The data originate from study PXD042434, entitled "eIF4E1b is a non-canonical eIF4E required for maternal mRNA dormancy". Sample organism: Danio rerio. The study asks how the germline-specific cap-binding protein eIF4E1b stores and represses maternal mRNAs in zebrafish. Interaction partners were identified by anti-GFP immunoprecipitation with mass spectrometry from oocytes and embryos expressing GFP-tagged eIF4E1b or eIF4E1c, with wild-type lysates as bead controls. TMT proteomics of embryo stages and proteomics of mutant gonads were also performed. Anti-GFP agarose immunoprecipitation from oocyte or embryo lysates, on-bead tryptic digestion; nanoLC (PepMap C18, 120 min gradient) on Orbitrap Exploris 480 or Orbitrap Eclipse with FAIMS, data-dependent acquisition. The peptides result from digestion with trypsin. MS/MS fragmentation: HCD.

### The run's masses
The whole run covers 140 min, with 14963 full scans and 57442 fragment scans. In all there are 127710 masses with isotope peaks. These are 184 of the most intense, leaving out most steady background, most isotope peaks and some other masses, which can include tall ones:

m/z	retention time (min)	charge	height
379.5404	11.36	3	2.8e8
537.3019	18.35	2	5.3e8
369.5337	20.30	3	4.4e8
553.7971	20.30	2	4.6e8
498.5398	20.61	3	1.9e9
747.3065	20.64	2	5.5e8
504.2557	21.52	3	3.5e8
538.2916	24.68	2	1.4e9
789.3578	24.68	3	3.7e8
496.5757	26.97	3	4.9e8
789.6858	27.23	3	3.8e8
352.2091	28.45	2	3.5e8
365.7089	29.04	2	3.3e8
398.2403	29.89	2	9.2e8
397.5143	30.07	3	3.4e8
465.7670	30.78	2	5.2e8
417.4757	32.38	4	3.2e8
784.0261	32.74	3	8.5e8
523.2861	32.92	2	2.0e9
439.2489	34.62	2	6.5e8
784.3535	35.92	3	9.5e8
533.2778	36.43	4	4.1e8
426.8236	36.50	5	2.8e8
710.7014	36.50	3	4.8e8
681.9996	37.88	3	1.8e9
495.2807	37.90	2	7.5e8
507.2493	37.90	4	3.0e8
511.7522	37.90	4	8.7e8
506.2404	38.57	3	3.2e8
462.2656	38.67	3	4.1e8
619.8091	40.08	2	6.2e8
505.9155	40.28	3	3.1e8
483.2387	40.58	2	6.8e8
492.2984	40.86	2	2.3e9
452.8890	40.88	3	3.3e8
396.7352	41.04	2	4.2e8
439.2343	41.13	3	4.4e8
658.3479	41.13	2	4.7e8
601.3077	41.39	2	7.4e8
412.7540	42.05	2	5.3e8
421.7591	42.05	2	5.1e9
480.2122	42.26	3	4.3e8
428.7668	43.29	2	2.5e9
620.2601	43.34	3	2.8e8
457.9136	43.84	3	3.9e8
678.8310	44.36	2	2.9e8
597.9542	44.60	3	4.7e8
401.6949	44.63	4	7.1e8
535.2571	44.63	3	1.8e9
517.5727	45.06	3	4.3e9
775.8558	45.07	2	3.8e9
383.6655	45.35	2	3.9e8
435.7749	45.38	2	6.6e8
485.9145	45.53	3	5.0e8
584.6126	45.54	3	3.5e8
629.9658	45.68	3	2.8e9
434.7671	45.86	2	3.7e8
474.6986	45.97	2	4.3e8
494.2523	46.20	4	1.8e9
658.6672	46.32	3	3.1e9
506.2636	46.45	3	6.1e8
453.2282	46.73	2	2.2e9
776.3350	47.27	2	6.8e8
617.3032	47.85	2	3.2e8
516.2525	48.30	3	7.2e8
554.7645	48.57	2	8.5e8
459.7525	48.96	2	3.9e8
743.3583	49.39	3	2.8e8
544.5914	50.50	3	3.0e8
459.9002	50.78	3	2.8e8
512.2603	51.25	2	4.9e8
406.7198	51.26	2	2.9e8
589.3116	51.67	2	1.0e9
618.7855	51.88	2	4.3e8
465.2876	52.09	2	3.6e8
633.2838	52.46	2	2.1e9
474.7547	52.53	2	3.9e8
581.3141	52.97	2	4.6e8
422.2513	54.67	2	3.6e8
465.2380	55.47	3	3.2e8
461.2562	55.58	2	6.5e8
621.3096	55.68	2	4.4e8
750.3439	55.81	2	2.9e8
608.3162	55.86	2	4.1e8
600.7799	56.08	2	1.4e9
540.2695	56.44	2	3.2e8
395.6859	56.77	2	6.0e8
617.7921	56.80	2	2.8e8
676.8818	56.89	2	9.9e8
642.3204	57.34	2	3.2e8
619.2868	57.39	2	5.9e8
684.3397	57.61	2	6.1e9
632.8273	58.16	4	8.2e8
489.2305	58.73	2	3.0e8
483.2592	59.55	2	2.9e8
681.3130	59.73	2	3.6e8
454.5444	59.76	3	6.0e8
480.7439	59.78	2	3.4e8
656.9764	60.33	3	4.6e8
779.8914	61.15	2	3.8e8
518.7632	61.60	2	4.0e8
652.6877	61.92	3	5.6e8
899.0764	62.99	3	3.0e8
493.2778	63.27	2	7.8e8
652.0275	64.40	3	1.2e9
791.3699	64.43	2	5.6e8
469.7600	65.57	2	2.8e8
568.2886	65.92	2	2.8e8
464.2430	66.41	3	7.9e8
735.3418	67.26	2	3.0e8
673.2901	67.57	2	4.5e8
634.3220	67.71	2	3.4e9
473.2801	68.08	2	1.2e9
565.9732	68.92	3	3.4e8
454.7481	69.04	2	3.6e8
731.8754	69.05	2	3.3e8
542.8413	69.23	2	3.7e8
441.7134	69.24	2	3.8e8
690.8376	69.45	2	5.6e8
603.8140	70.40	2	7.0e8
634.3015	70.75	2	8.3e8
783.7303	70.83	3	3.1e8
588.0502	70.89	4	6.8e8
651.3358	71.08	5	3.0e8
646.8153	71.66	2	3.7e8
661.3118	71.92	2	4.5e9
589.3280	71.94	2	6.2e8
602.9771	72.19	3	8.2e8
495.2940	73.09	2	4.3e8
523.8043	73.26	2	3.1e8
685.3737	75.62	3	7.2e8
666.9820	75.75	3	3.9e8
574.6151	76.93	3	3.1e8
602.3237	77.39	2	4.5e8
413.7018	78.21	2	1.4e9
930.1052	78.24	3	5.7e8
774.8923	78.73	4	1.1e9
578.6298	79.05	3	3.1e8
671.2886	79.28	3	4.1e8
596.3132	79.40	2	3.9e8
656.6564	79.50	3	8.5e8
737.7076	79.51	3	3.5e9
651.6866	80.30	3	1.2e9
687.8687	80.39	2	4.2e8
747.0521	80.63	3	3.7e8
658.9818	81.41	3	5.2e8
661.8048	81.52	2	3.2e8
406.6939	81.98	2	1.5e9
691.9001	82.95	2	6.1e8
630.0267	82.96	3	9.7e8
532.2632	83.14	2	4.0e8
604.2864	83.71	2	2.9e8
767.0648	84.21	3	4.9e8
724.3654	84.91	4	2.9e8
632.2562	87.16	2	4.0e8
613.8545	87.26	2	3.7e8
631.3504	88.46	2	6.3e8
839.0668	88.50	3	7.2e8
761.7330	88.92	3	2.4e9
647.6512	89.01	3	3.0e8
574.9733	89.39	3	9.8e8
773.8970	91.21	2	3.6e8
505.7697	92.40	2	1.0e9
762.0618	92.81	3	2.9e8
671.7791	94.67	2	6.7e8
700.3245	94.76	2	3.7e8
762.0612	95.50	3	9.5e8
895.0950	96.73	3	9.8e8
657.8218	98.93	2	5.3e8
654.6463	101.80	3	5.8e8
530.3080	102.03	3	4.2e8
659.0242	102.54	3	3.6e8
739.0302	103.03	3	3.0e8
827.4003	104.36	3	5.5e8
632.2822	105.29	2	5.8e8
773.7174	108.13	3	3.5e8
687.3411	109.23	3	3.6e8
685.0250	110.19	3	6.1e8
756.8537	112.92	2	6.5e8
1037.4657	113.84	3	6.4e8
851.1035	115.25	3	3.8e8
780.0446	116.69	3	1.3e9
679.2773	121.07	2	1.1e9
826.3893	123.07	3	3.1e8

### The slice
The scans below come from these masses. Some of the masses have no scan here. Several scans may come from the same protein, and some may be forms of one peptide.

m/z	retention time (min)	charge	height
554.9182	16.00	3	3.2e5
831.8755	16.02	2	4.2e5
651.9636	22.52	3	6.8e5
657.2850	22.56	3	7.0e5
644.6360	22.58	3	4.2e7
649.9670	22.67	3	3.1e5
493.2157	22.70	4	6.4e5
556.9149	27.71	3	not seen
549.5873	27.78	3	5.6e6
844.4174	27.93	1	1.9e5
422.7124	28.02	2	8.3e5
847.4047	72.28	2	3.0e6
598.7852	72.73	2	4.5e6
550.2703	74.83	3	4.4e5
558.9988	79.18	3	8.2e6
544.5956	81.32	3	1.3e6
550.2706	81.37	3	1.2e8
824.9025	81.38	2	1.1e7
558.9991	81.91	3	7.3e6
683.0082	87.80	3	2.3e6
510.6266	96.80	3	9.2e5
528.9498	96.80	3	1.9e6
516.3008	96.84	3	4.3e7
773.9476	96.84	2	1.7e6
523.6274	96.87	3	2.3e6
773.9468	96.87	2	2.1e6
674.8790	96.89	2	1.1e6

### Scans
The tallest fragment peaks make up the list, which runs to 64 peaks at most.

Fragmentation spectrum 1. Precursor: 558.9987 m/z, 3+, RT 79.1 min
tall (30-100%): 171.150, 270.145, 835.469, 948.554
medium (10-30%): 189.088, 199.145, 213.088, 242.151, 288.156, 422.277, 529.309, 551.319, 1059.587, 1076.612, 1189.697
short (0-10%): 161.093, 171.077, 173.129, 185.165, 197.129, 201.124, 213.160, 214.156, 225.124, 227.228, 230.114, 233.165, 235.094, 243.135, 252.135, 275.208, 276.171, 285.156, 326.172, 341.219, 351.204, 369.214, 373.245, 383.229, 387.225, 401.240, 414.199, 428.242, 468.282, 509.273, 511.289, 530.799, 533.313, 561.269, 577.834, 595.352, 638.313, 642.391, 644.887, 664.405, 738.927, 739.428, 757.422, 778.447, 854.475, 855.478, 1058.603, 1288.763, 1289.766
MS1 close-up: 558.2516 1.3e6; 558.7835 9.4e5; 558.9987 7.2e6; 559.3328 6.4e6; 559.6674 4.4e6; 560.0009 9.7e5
Labelled peaks:
275.208,y2
422.277,y3
551.319,y4
664.405,y5
778.447,y6
835.469,y7
948.554,y8
1076.612,y9
1189.697,y10
595.352,y10²⁺
1288.763,y11
644.887,y11²⁺
738.927,y13²⁺
199.145,b2
387.225,b4
533.313,y4-H2O
1058.603,y9-H2O
1059.587,y9-NH3
369.214,b4-H2O
468.282,b5-H2O
171.150,a2
161.093,int ST-CO
171.077,int ST-H2O
173.129,int TV-CO
185.165,int VL-CO
189.088,int ST
201.124,int TV
213.160,int VL
214.156,int LQ-CO
225.124,int IE-H2O
242.151,int LQ
243.135,int IE
270.145,int VST-H2O
276.171,int FK
285.156,int LGN
288.156,int VST
341.219,int VLQ
401.240,int STVL
414.199,int GNIE
739.428,y13²⁺+i
1289.766,y11+i
Peptide call: VVSTVLQLGNIEFKK
Probability: 99%
Lower-ranked matches: none in contention

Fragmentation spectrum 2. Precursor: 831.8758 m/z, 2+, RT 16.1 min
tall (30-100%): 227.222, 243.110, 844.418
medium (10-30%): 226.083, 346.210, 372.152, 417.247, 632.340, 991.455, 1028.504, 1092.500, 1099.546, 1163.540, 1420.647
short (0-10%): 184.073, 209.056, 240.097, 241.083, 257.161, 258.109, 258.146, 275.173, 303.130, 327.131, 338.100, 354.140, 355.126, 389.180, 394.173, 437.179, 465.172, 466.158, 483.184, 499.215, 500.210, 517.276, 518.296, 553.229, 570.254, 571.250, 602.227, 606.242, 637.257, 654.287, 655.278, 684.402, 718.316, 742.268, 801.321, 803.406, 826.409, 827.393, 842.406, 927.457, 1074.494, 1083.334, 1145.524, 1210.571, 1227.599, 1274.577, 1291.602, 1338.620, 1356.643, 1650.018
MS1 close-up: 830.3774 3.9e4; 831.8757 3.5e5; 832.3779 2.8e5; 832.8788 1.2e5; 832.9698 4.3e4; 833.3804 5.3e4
Labelled peaks:
275.173,y2
346.210,y3
417.247,y4
518.296,y5
632.340,y6
844.418,y8
991.455,y9
1092.500,y10
1163.540,y11
1291.602,y12
1420.647,y13
243.110,b2
372.152,b3
500.210,b4
571.250,b5
257.161,y2-H2O
258.146,y2-NH3
826.409,y8-H2O
827.393,y8-NH3
927.457,y9-CH4SO
1028.504,y10-CH4SO
1074.494,y10-H2O
1099.546,y11-CH4SO
1145.524,y11-H2O
1227.599,y12-CH4SO
1274.577,y12-NH3
1356.643,y13-CH4SO
226.083,b2-NH3
354.140,b3-H2O
355.126,b3-NH3
483.184,b4-NH3
654.287,b6-H2O
801.321,b7-H2O
240.097,int QE-H2O
258.109,int QE
327.131,int PDN
499.215,int PDNTA
570.254,int PDNTAA
Peptide call: NQEQATM[Oxidation]PDNTAAQK
Probability: 99%
Lower-ranked matches: none in contention

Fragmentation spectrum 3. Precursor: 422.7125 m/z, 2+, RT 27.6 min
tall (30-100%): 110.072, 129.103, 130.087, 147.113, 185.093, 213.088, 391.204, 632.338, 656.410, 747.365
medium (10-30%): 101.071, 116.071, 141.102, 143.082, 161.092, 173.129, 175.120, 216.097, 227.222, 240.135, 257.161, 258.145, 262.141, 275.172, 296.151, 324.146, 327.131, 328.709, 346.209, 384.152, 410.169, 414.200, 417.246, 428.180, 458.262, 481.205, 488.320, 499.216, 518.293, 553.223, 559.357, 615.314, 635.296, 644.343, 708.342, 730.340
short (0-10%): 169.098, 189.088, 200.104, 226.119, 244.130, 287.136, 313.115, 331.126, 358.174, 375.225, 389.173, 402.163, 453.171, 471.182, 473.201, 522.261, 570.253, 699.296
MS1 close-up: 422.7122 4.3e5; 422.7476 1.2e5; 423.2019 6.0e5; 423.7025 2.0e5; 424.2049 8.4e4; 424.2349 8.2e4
Compared with scan 2, this peptide measures about 818.33 Da lighter. Recurring here: scan 2's y2, y3, y4, y5 and y6.
Labelled peaks:
147.113,y1
275.172,y2
346.209,y3
417.246,y4
518.293,y5
632.338,y6
747.365,y7
213.088,b2
327.131,b3
428.180,b4
499.216,b5
570.253,b6
129.103,y1-H2O
130.087,y1-NH3
257.161,y2-H2O
258.145,y2-NH3
615.314,y6-NH3
730.340,y7-NH3
410.169,b4-H2O
481.205,b5-H2O
553.223,b6-NH3
185.093,a2
414.200,prec-NH3²⁺
143.082,int AA
200.104,int AQ
216.097,int NT
226.119,int TAA-H2O
244.130,int TAA
287.136,int NTA
313.115,int DNT-H2O
331.126,int DNT
358.174,int NTAA
402.163,int DNTA
101.071,Imm-Q
Peptide call: PDNTAAQK
Probability: 99%
Lower-ranked matches: none in contention

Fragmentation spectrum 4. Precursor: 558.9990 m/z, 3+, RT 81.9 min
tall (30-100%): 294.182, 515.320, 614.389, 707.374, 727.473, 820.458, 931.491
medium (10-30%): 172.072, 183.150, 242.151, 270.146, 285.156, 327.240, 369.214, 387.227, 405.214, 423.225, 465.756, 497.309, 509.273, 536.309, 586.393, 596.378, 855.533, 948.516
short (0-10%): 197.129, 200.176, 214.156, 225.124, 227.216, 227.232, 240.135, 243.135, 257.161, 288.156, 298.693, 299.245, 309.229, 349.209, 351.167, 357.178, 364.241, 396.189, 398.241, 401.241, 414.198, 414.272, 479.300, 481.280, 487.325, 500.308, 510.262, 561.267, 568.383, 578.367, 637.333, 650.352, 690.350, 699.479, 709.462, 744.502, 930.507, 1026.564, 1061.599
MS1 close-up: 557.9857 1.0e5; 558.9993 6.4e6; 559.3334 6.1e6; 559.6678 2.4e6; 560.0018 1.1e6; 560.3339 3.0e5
Labelled peaks:
294.182,y2
423.225,y3
536.309,y4
650.352,y5
707.374,y6
820.458,y7
948.516,y8
1061.599,y9
327.240,b3
414.272,b4
515.320,b5
614.389,b6
727.473,b7
364.241,b7²⁺
855.533,b8
405.214,y3-H2O
690.350,y6-NH3
930.507,y8-H2O
931.491,y8-NH3
465.756,y8-H2O²⁺
309.229,b3-H2O
497.309,b5-H2O
596.378,b6-H2O
298.693,b6-H2O²⁺
709.462,b7-H2O
200.176,a2
299.245,a3
487.325,a5
586.393,a6
699.479,a7
172.072,int GN
214.156,int LQ-CO
225.124,int IE-H2O
242.151,int LQ
243.135,int IE
270.146,int VST-H2O
285.156,int LGN
288.156,int VST
357.178,int NIE
387.227,int VVST
398.241,int LGNI
401.241,int STVL
414.198,int GNIE
Peptide call: KVVSTVLQLGNIEFK
Probability: 99%
Lower-ranked matches: none in contention

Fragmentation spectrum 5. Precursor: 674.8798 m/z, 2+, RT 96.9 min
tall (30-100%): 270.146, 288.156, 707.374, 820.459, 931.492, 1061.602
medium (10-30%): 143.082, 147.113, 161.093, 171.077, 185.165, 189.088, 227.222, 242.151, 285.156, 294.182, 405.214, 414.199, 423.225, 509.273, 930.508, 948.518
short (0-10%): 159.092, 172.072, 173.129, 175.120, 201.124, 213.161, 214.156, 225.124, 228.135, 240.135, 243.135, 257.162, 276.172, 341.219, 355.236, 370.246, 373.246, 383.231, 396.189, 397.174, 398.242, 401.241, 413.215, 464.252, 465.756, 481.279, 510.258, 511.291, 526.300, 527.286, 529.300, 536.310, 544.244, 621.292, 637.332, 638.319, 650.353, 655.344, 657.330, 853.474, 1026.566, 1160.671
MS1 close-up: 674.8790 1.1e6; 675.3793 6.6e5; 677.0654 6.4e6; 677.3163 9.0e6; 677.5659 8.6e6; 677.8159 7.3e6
Relative to scan 4, this peptide measures about 326.23 Da lighter. Shared peaks include scan 4's y2, y3, y4, y5, y6, y7, y8 and y9. Shifted by that mass: that scan's b5 to 189.088 (b2 here), b6 to 288.156 (b3 here), b7 to 401.241 (b4 here), b8 to 529.300 (b5 here).
Labelled peaks:
147.113,y1
294.182,y2
423.225,y3
536.310,y4
650.353,y5
707.374,y6
820.459,y7
948.518,y8
1061.602,y9
1160.671,y10
189.088,b2
288.156,b3
401.241,b4
529.300,b5
276.172,y2-H2O
405.214,y3-H2O
930.508,y8-H2O
931.492,y8-NH3
465.756,y8-H2O²⁺
171.077,b2-H2O
270.146,b3-H2O
383.231,b4-H2O
511.291,b5-H2O
161.093,a2
373.246,a4
172.072,int GN
173.129,int TV-CO
185.165,int VL-CO
201.124,int TV
213.161,int VL
214.156,int LQ-CO
225.124,int IE-H2O
228.135,int NI
242.151,int LQ
243.135,int IE
285.156,int LGN
341.219,int VLQ
355.236,int LQL
398.242,int LGNI
413.215,int QLGN
414.199,int GNIE
Peptide call: STVLQLGNIEFK
Probability: 99%
Lower-ranked matches: none in contention

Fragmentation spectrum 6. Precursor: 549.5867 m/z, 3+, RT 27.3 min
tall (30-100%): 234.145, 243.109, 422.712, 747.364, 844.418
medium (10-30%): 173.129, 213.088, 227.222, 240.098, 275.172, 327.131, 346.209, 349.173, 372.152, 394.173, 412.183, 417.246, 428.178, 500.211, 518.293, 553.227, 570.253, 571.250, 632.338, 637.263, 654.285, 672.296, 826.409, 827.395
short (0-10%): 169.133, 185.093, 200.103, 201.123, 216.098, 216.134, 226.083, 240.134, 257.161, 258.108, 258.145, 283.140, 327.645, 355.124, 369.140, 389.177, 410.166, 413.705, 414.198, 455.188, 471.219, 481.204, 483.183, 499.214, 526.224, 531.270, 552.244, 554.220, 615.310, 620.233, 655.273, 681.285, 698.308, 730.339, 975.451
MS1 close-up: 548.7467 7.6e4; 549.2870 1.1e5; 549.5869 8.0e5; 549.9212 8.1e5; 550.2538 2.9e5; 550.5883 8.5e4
Relative to scan 2, the neutral mass is about 16.00 Da lighter. Shared peaks include scan 2's b4, b5, y2, y3, y4, y5, y6 and y8. Moved by the same mass: scan 2's y9 to 975.451.
Labelled peaks:
275.172,y2
346.209,y3
417.246,y4
518.293,y5
632.338,y6
747.364,y7
844.418,y8
422.712,y8²⁺
975.451,y9
243.109,b2
372.152,b3
500.211,b4
571.250,b5
672.296,b6
257.161,y2-H2O
258.145,y2-NH3
615.310,y6-NH3
730.339,y7-NH3
826.409,y8-H2O
827.395,y8-NH3
413.705,y8-H2O²⁺
414.198,y8-NH3²⁺
226.083,b2-NH3
355.124,b3-NH3
483.183,b4-NH3
554.220,b5-NH3
654.285,b6-H2O
655.273,b6-NH3
185.093,int PD-CO
200.103,int QA
213.088,int PD
216.098,int NT
240.098,int QE-H2O
258.108,int QE
327.131,int PDN
428.178,int PDNT
499.214,int PDNTA
570.253,int PDNTAA
Peptide call: NQEQATMPDNTAAQK
Probability: 99%
Lower-ranked matches: none in contention

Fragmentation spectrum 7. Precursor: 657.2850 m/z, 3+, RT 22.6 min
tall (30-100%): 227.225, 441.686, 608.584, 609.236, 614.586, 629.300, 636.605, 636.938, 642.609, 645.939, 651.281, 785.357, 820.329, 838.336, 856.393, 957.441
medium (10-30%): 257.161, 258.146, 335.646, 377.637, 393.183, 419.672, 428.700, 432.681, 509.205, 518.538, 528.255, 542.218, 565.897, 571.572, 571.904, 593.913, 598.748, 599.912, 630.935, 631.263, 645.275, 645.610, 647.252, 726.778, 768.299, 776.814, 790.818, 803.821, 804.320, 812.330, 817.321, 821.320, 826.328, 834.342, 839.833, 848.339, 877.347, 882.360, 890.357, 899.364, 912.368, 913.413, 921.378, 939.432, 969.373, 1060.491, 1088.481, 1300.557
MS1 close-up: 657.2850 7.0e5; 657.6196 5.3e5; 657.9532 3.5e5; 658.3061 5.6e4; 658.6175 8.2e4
Labelled peaks: none
Peptide call: no confident match

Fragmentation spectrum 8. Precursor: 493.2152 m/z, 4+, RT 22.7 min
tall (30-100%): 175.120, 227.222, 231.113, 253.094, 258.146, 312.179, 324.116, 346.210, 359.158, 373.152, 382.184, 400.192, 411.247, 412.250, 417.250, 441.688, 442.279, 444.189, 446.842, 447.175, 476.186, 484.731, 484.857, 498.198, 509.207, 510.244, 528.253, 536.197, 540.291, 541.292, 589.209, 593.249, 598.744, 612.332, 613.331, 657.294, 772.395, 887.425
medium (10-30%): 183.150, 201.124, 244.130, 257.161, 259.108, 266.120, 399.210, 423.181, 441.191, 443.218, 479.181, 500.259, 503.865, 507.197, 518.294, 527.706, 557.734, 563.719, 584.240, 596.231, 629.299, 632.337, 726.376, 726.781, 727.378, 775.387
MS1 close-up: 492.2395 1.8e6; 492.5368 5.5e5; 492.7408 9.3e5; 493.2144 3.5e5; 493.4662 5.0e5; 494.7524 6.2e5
Compared with scan 6, this peptide measures about 323.09 Da heavier. The peaks in common include that scan's y3, y4, y5 and y6.
Labelled peaks:
346.210,y3
417.250,y4
518.294,y5
632.337,y6
441.688,y8²⁺
507.197,y9²⁺
557.734,y10²⁺
593.249,y11²⁺
400.192,b3
528.253,b4
657.294,b5
726.781,b12²⁺
257.161,y2-H2O
258.146,y2-NH3
498.198,y9-H2O²⁺
584.240,y11-H2O²⁺
382.184,b3-H2O
510.244,b4-H2O
500.259,a4
629.299,a5
244.130,int TAA
399.210,int RNQ
Peptide call: ERNQEQATMPDNTAAQK with a calcium ion in place of two protons (+37.947 Da); the site is not settled
Probability: 90%
Lower-ranked matches: none in contention

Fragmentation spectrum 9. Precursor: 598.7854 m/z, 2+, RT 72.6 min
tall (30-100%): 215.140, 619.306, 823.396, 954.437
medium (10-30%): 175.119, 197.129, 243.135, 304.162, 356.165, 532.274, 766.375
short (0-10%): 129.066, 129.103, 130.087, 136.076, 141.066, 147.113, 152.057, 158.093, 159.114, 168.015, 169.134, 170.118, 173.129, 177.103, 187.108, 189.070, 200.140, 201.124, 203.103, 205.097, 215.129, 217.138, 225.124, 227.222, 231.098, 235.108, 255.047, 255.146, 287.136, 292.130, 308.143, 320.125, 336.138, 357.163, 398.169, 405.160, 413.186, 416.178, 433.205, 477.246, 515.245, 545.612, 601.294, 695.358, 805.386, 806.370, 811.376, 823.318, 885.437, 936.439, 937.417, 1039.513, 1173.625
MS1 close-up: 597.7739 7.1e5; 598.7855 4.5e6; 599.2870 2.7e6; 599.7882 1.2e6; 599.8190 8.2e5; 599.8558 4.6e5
Labelled peaks:
175.119,y1
304.162,y2
433.205,y3
532.274,y4
619.306,y5
766.375,y6
823.396,y7
954.437,y8
243.135,b2
158.093,y1-NH3
287.136,y2-NH3
416.178,y3-NH3
515.245,y4-NH3
601.294,y5-H2O
805.386,y7-H2O
806.370,y7-NH3
937.417,y8-NH3
225.124,b2-H2O
356.165,b3-H2O
413.186,b4-H2O
215.140,a2
159.114,int SV-CO
177.103,int GF-CO
187.108,int SV
189.070,int MG
205.097,int GF
235.108,int FS
292.130,int GFS
336.138,int MGF
Peptide call: EIMGFSVEER
Probability: 99%
Lower-ranked matches: none in contention

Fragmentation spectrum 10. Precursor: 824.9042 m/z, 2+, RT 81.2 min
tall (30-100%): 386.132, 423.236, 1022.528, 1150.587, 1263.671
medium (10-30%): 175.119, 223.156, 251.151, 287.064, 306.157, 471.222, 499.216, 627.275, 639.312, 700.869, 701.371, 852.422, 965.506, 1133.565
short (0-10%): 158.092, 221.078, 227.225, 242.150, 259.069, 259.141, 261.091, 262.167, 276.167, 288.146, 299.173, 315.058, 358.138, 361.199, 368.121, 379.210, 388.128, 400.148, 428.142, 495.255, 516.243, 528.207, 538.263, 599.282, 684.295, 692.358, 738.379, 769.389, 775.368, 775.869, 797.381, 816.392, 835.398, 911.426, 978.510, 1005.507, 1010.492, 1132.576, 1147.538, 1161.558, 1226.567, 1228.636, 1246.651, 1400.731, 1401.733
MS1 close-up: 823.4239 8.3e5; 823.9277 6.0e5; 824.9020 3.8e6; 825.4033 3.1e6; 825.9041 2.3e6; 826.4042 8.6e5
Labelled peaks:
175.119,y1
276.167,y2
423.236,y3
538.263,y4
639.312,y5
738.379,y6
852.422,y7
965.506,y8
1022.528,y9
1150.587,y10
1263.671,y11
1400.731,y12
700.869,y12²⁺
775.368,y13²⁺
386.132,b3
499.216,b4
627.275,b5
684.295,b6
797.381,b7
911.426,b8
1010.492,b9
1226.567,b11
158.092,y1-NH3
259.141,y2-NH3
835.398,y7-NH3
1005.507,y9-NH3
1132.576,y10-H2O
1133.565,y10-NH3
1246.651,y11-NH3
692.358,y12-NH3²⁺
368.121,b3-H2O
221.078,a2
358.138,a3
471.222,a4
599.282,a5
769.389,a7
816.392,prec-NH3²⁺
223.156,int HL-CO
242.150,int LQ
251.151,int HL
259.069,int C[+45.9877]H-CO
287.064,int C[+45.9877]H
299.173,int LQG
379.210,int HLQ
400.148,int C[+45.9877]HL
528.207,int C[+45.9877]HLQ
701.371,y12²⁺+i
1401.733,y12+i
Peptide call: VC[+45.9877]HLQGINVTDFTR
Probability: 90%
Lower-ranked matches: none in contention

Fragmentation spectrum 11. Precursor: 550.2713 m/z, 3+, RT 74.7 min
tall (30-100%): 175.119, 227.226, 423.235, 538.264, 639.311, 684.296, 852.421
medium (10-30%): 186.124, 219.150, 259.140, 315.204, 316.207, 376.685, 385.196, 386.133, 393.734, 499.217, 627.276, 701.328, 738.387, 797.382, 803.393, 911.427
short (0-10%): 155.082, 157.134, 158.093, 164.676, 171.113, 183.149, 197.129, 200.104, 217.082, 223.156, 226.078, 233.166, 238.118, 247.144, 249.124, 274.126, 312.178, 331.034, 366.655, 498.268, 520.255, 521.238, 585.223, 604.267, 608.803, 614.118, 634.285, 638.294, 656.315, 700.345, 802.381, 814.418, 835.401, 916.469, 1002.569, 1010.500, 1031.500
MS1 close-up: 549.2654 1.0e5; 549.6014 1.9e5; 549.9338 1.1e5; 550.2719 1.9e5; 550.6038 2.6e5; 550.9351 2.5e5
The same neutral mass as scan 10, at another charge, but 7 min earlier. Shared peaks include scan 10's b8, b9, y1, y3, y4, y5, y6 and y7.
Labelled peaks:
175.119,y1
423.235,y3
538.264,y4
639.311,y5
738.387,y6
852.421,y7
386.133,b3
499.217,b4
627.276,b5
684.296,b6
797.382,b7
911.427,b8
1010.500,b9
158.093,y1-NH3
259.140,y2-NH3
520.255,y4-H2O
521.238,y4-NH3
835.401,y7-NH3
171.113,int GI
217.082,int TD
249.124,int FT
Peptide call: VC[+45.9877]HLQGINVTDFTR
Probability: 90%
Lower-ranked matches: none in contention

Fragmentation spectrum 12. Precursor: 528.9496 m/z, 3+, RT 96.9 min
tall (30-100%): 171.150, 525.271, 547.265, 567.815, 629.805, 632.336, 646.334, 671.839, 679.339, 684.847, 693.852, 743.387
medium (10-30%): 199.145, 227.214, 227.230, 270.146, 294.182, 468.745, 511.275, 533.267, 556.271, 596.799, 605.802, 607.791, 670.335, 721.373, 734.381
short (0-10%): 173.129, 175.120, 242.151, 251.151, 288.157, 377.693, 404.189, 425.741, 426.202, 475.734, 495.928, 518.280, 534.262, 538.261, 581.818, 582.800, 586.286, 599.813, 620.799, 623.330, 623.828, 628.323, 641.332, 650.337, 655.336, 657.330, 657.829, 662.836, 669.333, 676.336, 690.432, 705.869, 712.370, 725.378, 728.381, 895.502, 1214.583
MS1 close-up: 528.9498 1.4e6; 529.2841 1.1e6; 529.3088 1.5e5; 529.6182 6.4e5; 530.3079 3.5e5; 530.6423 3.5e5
Labelled peaks: none
Peptide call: unidentified

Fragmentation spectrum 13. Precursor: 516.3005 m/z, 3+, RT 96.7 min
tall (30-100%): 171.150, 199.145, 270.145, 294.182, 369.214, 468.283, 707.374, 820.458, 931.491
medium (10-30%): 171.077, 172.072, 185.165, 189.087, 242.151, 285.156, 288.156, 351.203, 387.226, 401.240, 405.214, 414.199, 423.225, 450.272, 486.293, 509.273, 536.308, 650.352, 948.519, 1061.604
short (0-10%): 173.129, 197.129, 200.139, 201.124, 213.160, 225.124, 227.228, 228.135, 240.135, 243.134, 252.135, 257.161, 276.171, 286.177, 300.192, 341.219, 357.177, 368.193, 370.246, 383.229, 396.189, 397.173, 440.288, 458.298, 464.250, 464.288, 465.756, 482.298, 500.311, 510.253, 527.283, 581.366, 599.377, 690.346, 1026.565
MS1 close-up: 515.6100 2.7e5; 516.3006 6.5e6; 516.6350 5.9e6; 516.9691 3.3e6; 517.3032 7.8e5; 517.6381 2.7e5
Compared with scan 1, the neutral mass is about 128.09 Da lighter. Shared peaks include that scan's b2 and b4. Moved by the same mass: that scan's y3 to 294.182 (y2 here), y4 to 423.225 (y3 here), y5 to 536.308 (y4 here), y6 to 650.352 (y5 here), y7 to 707.374 (y6 here).
Labelled peaks:
294.182,y2
423.225,y3
536.308,y4
650.352,y5
707.374,y6
820.458,y7
948.519,y8
1061.604,y9
199.145,b2
286.177,b3
387.226,b4
486.293,b5
599.377,b6
276.171,y2-H2O
405.214,y3-H2O
690.346,y6-NH3
931.491,y8-NH3
465.756,y8-H2O²⁺
369.214,b4-H2O
468.283,b5-H2O
581.366,b6-H2O
171.150,a2
458.298,a5
171.077,int ST-H2O
172.072,int GN
173.129,int TV-CO
185.165,int VL-CO
189.087,int ST
200.139,int NI-CO
201.124,int TV
213.160,int VL
225.124,int IE-H2O
228.135,int NI
242.151,int LQ
243.134,int IE
270.145,int VST-H2O
285.156,int LGN
288.156,int VST
341.219,int VLQ
357.177,int NIE
401.240,int STVL
414.199,int GNIE
Peptide call: VVSTVLQLGNIEFK
Probability: 99%
Lower-ranked matches: none in contention

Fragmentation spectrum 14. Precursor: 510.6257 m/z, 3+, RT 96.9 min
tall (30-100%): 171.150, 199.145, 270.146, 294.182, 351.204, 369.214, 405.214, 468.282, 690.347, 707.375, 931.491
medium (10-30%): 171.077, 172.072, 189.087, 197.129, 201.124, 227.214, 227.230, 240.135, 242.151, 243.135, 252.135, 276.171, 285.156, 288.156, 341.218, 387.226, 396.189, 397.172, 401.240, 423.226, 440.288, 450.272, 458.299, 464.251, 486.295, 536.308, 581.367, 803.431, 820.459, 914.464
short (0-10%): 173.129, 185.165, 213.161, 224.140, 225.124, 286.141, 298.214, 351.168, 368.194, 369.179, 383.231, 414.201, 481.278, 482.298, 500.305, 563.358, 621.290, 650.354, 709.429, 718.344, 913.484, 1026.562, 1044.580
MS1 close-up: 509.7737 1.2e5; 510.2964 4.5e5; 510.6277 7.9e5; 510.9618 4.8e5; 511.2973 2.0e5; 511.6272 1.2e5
Compared with scan 13, the neutral mass is about 17.02 Da lighter. Recurring here: that scan's b4, b5, y2, y3, y4, y5, y6 and y7. Moved by the same mass: scan 13's y8 to 931.491, y9 to 1044.580.
Labelled peaks:
294.182,y2
423.226,y3
536.308,y4
650.354,y5
707.375,y6
820.459,y7
931.491,y8
1044.580,y9
199.145,b2
387.226,b4
486.295,b5
276.171,y2-H2O
405.214,y3-H2O
690.347,y6-NH3
803.431,y7-NH3
913.484,y8-H2O
914.464,y8-NH3
1026.562,y9-H2O
369.214,b4-H2O
468.282,b5-H2O
581.367,b6-H2O
171.150,a2
458.299,a5
171.077,int ST-H2O
172.072,int GN
173.129,int TV-CO
185.165,int VL-CO
189.087,int ST
197.129,int LQ[Ammonia-loss]-CO
201.124,int TV
213.161,int VL
225.124,int LQ[Ammonia-loss]
243.135,int IE
270.146,int VST-H2O
285.156,int LGN
288.156,int VST
396.189,int Q[Ammonia-loss]LGN
401.240,int STVL
414.201,int GNIE
Peptide call: VVSTVLQ[Ammonia-loss]LGNIEFK
Probability: 70%
Lower-ranked matches: another sequence or form (30%)

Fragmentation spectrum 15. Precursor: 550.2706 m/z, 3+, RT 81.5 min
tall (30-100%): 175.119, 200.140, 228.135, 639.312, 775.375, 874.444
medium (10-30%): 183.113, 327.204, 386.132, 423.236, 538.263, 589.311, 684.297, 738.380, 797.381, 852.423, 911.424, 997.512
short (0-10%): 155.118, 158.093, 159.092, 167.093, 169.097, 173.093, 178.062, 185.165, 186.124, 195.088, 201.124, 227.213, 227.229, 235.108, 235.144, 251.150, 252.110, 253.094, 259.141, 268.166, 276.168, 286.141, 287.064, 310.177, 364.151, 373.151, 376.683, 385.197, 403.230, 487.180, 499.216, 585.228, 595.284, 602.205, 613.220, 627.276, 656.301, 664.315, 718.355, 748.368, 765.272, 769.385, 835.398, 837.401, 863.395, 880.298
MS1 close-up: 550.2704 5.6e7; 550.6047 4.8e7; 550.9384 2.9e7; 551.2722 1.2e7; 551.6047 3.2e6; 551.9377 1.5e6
Same precursor as scan 11, but 7 min later. Shared peaks include scan 11's b7, b8, y1, y3, y4, y5, y6 and y7.
Labelled peaks:
175.119,y1
276.168,y2
423.236,y3
538.263,y4
639.312,y5
738.380,y6
852.423,y7
775.375,y13²⁺
386.132,b3
499.216,b4
627.276,b5
684.297,b6
797.381,b7
911.424,b8
158.093,y1-NH3
259.141,y2-NH3
835.398,y7-NH3
656.301,a6
769.385,a7
183.113,int VT-H2O
200.140,int IN-CO
201.124,int VT
228.135,int IN
251.150,int HL
287.064,int C[+45.9877]H
327.204,int INV
364.151,int TDF
Peptide call: VC[+45.9877]HLQGINVTDFTR
Probability: 90%
Lower-ranked matches: none in contention

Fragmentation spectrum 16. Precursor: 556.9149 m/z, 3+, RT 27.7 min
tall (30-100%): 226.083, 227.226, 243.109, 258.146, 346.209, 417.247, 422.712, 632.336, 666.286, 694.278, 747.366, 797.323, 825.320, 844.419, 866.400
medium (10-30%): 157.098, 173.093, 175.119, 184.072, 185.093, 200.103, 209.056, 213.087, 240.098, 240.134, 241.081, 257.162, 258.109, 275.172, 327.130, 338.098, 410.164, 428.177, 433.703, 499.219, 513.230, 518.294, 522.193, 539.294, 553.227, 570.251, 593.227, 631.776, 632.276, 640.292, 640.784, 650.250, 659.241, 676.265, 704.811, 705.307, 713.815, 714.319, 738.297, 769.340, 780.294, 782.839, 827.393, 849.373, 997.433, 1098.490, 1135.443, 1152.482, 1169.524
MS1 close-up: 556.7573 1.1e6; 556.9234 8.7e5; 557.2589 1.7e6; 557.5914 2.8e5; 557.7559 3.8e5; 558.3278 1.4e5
Labelled peaks: none
Peptide call: none found

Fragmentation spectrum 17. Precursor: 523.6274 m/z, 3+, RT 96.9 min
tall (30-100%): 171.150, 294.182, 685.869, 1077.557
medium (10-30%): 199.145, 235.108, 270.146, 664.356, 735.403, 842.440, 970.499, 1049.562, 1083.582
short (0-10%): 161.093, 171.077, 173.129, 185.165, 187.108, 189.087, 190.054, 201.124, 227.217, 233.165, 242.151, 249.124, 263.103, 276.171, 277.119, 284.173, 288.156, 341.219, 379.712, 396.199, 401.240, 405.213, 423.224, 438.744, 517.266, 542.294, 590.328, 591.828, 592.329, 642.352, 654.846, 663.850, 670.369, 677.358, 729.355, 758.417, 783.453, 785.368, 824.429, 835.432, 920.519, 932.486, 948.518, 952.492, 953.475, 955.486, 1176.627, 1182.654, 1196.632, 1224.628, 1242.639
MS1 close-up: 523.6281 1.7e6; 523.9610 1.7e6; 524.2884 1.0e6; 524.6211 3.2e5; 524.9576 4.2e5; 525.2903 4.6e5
Relative to scan 13, this peptide measures about 21.98 Da heavier. The peaks in common include that scan's b2 and y2. Shifted by that mass: that scan's y6 to 729.355, y7 to 842.440, y8 to 970.499, y9 to 1083.582.
Labelled peaks:
294.182,y2
729.355,y6
842.440,y7
970.499,y8
1083.582,y9
542.294,y9²⁺
1182.654,y10
591.828,y10²⁺
642.352,y11²⁺
685.869,y12²⁺
735.403,y13²⁺
199.145,b2
276.171,y2-H2O
824.429,y7-H2O
952.492,y8-H2O
953.475,y8-NH3
677.358,y12-NH3²⁺
171.150,a2
161.093,int ST-CO
171.077,int ST-H2O
173.129,int TV-CO
187.108,int VS
189.087,int ST
201.124,int TV
242.151,int LQ
270.146,int VST-H2O
288.156,int VST
341.219,int VLQ
401.240,int STVL
592.329,y10²⁺+i
Peptide call: VVSTVLQLGNIEFK plus a sodium ion in place of a proton (+21.982 Da), site not determined
Probability: 90%
Lower-ranked matches: none in contention

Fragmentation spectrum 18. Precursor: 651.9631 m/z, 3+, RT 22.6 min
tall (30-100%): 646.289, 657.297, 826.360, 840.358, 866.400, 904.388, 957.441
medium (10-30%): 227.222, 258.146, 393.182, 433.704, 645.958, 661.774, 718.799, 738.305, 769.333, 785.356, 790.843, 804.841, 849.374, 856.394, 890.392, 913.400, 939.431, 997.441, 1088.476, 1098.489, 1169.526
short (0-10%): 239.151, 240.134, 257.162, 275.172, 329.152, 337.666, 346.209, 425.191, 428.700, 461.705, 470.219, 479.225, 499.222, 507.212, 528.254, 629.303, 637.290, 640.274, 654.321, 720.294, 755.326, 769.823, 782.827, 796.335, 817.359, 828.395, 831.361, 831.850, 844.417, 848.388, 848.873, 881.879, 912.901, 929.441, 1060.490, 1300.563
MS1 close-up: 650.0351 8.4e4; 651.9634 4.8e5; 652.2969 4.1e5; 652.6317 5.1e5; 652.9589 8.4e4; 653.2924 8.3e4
Against scan 8, this peptide measures about 15.96 Da lighter. Recurring here: that scan's b4, b5 and y3. Moved by the same mass, divided by the ion's charge: scan 8's b12²⁺ to 718.799, y8²⁺ to 433.704, y9²⁺ to 499.222.
Labelled peaks:
275.172,y2
346.209,y3
866.400,y8
433.704,y8²⁺
997.441,y9
499.222,y9²⁺
1098.489,y10
1169.526,y11
528.254,b4
657.297,b5
329.152,b5²⁺
785.356,b6
393.182,b6²⁺
856.394,b7
428.700,b7²⁺
957.441,b8
479.225,b8²⁺
1088.476,b9
661.774,b11²⁺
718.799,b12²⁺
804.841,b14²⁺
840.358,b15²⁺
904.388,b16²⁺
257.162,y2-H2O
258.146,y2-NH3
848.388,y8-H2O
849.374,y8-NH3
425.191,y8-NH3²⁺
826.360,y15-NH3²⁺
640.274,b5-NH3
939.431,b8-H2O
470.219,b8-H2O²⁺
831.361,b15-H2O²⁺
831.850,b15-NH3²⁺
629.303,a5
828.395,a7
929.441,a8
1060.490,a9
645.958,prec-H2O³⁺
646.289,prec-NH3³⁺
Peptide call: ERNQEQATMPDNTAAQK with a sodium ion in place of a proton (+21.982 Da) (unlocalised)
Probability: 90%
Lower-ranked matches: none in contention

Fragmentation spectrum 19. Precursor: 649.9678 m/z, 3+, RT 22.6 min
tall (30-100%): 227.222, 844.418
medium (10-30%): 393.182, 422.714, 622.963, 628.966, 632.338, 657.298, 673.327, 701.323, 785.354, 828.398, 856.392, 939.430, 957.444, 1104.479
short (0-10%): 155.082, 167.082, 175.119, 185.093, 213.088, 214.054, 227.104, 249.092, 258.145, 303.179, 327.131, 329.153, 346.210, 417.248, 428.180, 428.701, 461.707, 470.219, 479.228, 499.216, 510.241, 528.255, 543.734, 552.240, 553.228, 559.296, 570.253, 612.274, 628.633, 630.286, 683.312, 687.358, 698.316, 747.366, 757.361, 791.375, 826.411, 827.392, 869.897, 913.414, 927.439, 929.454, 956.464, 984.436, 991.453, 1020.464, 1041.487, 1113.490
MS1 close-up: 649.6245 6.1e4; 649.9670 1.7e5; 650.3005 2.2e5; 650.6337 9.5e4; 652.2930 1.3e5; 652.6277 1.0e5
Against scan 2, the neutral mass is about 285.14 Da heavier. Shared peaks include that scan's y3, y4, y6, y8 and y9. Moved by the same mass: that scan's b2 to 528.255 (b4 here), b3 to 657.298 (b5 here), b4 to 785.354 (b6 here), b5 to 856.392 (b7 here).
Labelled peaks:
346.210,y3
417.248,y4
632.338,y6
747.366,y7
844.418,y8
422.714,y8²⁺
991.453,y9
528.255,b4
657.298,b5
329.153,b5²⁺
785.354,b6
393.182,b6²⁺
856.392,b7
428.701,b7²⁺
957.444,b8
479.228,b8²⁺
1104.479,b9
258.145,y2-NH3
826.411,y8-H2O
827.392,y8-NH3
510.241,b4-H2O
939.430,b8-H2O
470.219,b8-H2O²⁺
543.734,b9-H2O²⁺
757.361,a6
828.398,a7
929.454,a8
628.633,prec-CH4SO³⁺
185.093,int PD-CO
213.088,int PD
249.092,int TM[Oxidation]
327.131,int PDN
428.180,int PDNT
499.216,int PDNTA
570.253,int PDNTAA
Peptide call: ERNQEQATM[Oxidation]PDNTAAQK
Probability: 99%
Lower-ranked matches: none in contention

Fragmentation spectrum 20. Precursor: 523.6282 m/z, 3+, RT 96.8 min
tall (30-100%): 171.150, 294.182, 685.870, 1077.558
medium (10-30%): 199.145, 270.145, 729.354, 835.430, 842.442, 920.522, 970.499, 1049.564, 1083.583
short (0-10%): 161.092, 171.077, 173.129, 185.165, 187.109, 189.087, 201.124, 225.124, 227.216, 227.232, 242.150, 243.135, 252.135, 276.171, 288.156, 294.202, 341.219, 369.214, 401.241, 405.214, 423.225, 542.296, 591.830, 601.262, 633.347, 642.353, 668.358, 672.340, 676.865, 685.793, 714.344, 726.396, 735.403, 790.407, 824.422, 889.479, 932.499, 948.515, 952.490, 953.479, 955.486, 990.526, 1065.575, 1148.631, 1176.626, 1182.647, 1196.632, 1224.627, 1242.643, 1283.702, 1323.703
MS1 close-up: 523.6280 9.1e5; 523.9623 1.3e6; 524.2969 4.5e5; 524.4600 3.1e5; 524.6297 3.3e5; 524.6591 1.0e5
The same precursor as scan 17 and at about the same time. The peaks in common include that scan's y8, y9, y9²⁺, y10, y10²⁺, y11²⁺, y12²⁺ and y13²⁺.
Labelled peaks:
294.182,y2
672.340,y5
729.354,y6
842.442,y7
970.499,y8
1083.583,y9
542.296,y9²⁺
1182.647,y10
591.830,y10²⁺
1283.702,y11
642.353,y11²⁺
685.870,y12²⁺
735.403,y13²⁺
199.145,b2
276.171,y2-H2O
824.422,y7-H2O
952.490,y8-H2O
953.479,y8-NH3
1065.575,y9-H2O
633.347,y11-H2O²⁺
676.865,y12-H2O²⁺
726.396,y13-H2O²⁺
369.214,b4-H2O
171.150,a2
161.092,int ST-CO
171.077,int ST-H2O
173.129,int TV-CO
187.109,int VS
189.087,int ST
201.124,int TV
242.150,int LQ
270.145,int VST-H2O
288.156,int VST
341.219,int VLQ
401.241,int STVL
Peptide call: VVSTVLQLGNIEFK and a sodium ion in place of a proton (+21.982 Da), position not fixed by the fragments
Probability: 90%
Lower-ranked matches: none in contention

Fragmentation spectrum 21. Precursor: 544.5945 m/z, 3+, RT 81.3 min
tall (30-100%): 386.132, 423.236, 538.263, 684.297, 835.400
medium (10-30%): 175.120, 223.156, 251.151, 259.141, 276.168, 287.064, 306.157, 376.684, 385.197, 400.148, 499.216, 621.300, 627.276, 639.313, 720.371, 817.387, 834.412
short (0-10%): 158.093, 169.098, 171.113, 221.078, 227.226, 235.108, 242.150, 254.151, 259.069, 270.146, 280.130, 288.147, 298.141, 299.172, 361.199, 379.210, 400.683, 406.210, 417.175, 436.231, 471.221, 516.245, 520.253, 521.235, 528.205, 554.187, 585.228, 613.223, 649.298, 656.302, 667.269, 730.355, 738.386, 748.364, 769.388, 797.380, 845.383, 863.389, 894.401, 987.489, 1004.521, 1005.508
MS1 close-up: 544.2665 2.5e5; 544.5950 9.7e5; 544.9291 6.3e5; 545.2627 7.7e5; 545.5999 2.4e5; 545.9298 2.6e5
Labelled peaks:
175.120,y1
276.168,y2
423.236,y3
538.263,y4
639.313,y5
738.386,y6
835.400,y7
1005.508,y9
386.132,b3
499.216,b4
627.276,b5
684.297,b6
797.380,b7
894.401,b8
158.093,y1-NH3
259.141,y2-NH3
406.210,y3-NH3
520.253,y4-H2O
521.235,y4-NH3
621.300,y5-H2O
720.371,y6-H2O
817.387,y7-H2O
987.489,y9-H2O
667.269,b6-NH3
221.078,a2
471.221,a4
656.302,a6
769.388,a7
171.113,int GI
223.156,int HL-CO
242.150,int LQ
251.151,int HL
259.069,int C[+45.9877]H-CO
280.130,int N[-17.0265]VT-H2O
287.064,int C[+45.9877]H
298.141,int N[-17.0265]VT
299.172,int LQG
379.210,int HLQ
400.148,int C[+45.9877]HL
436.231,int HLQG
528.205,int C[+45.9877]HLQ
Peptide call: VC[+45.9877]HLQGIN[-17.0265]VTDFTR
Probability: 40%
Lower-ranked matches: another sequence or form (60%)

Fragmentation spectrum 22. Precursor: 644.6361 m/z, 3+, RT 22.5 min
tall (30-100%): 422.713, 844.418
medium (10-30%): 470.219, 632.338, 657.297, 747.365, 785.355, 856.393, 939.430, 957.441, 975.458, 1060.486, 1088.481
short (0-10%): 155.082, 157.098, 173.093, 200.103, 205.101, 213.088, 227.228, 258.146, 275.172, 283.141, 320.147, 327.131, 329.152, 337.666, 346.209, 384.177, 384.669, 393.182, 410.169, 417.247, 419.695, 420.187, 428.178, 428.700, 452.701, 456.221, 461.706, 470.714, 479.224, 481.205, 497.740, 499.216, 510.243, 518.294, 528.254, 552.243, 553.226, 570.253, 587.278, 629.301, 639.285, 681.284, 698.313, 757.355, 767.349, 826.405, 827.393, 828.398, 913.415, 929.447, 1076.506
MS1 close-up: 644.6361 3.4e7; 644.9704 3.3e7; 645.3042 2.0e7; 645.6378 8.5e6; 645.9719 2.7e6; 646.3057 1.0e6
Relative to scan 19, this peptide measures about 16.00 Da lighter. The peaks in common include that scan's b8, b8²⁺, y3, y4, y6, y7, y8 and y8²⁺. Shifted by that mass: scan 19's b9 to 1088.481, y9 to 975.458.
Labelled peaks:
275.172,y2
346.209,y3
417.247,y4
518.294,y5
632.338,y6
747.365,y7
844.418,y8
422.713,y8²⁺
975.458,y9
1076.506,y10
528.254,b4
657.297,b5
329.152,b5²⁺
785.355,b6
393.182,b6²⁺
856.393,b7
428.700,b7²⁺
957.441,b8
479.224,b8²⁺
1088.481,b9
258.146,y2-NH3
826.405,y8-H2O
827.393,y8-NH3
629.301,y12-H2O²⁺
510.243,b4-H2O
639.285,b5-H2O
320.147,b5-H2O²⁺
767.349,b6-H2O
384.177,b6-H2O²⁺
384.669,b6-NH3²⁺
419.695,b7-H2O²⁺
420.187,b7-NH3²⁺
939.430,b8-H2O
470.219,b8-H2O²⁺
470.714,b8-NH3²⁺
828.398,a7
929.447,a8
1060.486,a9
155.082,int AT-H2O
173.093,int AT
200.103,int QA
213.088,int PD
327.131,int PDN
428.178,int PDNT
499.216,int PDNTA
570.253,int PDNTAA
Peptide call: ERNQEQATMPDNTAAQK
Probability: 99%
Lower-ranked matches: none in contention

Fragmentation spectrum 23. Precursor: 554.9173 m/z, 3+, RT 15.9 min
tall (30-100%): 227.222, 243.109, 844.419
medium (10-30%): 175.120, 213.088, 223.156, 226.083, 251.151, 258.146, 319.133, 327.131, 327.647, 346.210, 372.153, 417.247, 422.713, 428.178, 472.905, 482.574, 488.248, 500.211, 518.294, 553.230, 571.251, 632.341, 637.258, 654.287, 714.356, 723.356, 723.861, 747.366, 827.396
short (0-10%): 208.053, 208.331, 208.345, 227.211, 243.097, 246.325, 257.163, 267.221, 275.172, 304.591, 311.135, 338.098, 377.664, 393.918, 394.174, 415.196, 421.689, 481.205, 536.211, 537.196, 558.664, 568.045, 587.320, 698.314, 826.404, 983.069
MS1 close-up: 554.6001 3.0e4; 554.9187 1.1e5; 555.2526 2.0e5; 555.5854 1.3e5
The same neutral mass as scan 2, at another charge and at about the same time. Shared peaks include scan 2's b4, b5, y2, y3, y4, y5, y6 and y8.
Labelled peaks:
275.172,y2
346.210,y3
417.247,y4
518.294,y5
632.341,y6
747.366,y7
844.419,y8
422.713,y8²⁺
243.109,b2
372.153,b3
500.211,b4
571.251,b5
257.163,y2-H2O
258.146,y2-NH3
826.404,y8-H2O
827.396,y8-NH3
226.083,b2-NH3
654.287,b6-H2O
213.088,int PD
327.131,int PDN
428.178,int PDNT
Peptide call: NQEQATM[Oxidation]PDNTAAQK
Probability: 99%
Lower-ranked matches: none in contention

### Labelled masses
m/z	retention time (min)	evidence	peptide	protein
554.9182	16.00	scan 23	NQEQATM[Oxidation]PDNTAAQK	myh11a
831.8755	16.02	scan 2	NQEQATM[Oxidation]PDNTAAQK	myh11a
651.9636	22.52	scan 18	ERNQEQATMPDNTAAQK with a sodium ion in place of a proton (+21.982 Da) (unlocalised)	myh11a
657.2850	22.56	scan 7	unknown	-
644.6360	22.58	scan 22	ERNQEQATMPDNTAAQK	myh11a
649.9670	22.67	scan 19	ERNQEQATM[Oxidation]PDNTAAQK	myh11a
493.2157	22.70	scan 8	ERNQEQATMPDNTAAQK + a calcium ion in place of two protons (+37.947 Da) (site open)	myh11a
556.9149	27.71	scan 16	unknown	-
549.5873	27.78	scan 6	NQEQATMPDNTAAQK	myh11a
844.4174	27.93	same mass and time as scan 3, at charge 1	PDNTAAQK	myh11a
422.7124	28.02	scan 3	PDNTAAQK	myh11a
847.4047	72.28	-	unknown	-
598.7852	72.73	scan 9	EIMGFSVEER	myh11a
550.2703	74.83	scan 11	VC[+45.9877]HLQGINVTDFTR	myh11a
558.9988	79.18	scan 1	VVSTVLQLGNIEFKK	myh11a
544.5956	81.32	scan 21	VC[+45.9877]HLQGIN[-17.0265]VTDFTR (only a guess)	myh11a, if the peptide is right
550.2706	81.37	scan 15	VC[+45.9877]HLQGINVTDFTR	myh11a
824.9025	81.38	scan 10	VC[+45.9877]HLQGINVTDFTR	myh11a
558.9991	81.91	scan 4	KVVSTVLQLGNIEFK	myh11a
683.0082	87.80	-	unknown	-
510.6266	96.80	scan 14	VVSTVLQ[Ammonia-loss]LGNIEFK (uncertain)	myh11a, if the peptide is right
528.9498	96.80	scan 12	unknown	-
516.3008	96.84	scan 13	VVSTVLQLGNIEFK	myh11a
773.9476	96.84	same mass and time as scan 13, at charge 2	VVSTVLQLGNIEFK	myh11a
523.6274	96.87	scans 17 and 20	VVSTVLQLGNIEFK with a sodium ion in place of a proton (+21.982 Da) (unlocalised)	myh11a
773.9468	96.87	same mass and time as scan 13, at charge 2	VVSTVLQLGNIEFK	myh11a
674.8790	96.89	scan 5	STVLQLGNIEFK	myh11a

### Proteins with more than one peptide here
- Scans 1, 2, 3, 4, 5, 6, 8, 9, 10, 11, 13, 15, 17, 18, 19, 20, 22 and 23: 9 peptides of Myosin-11a isoform X1 (myh11a, A0A8M9QFE6). These scans cover residues 341-350 and 355-401 of its 1983 residues. Scans 14 and 21 may belong here too.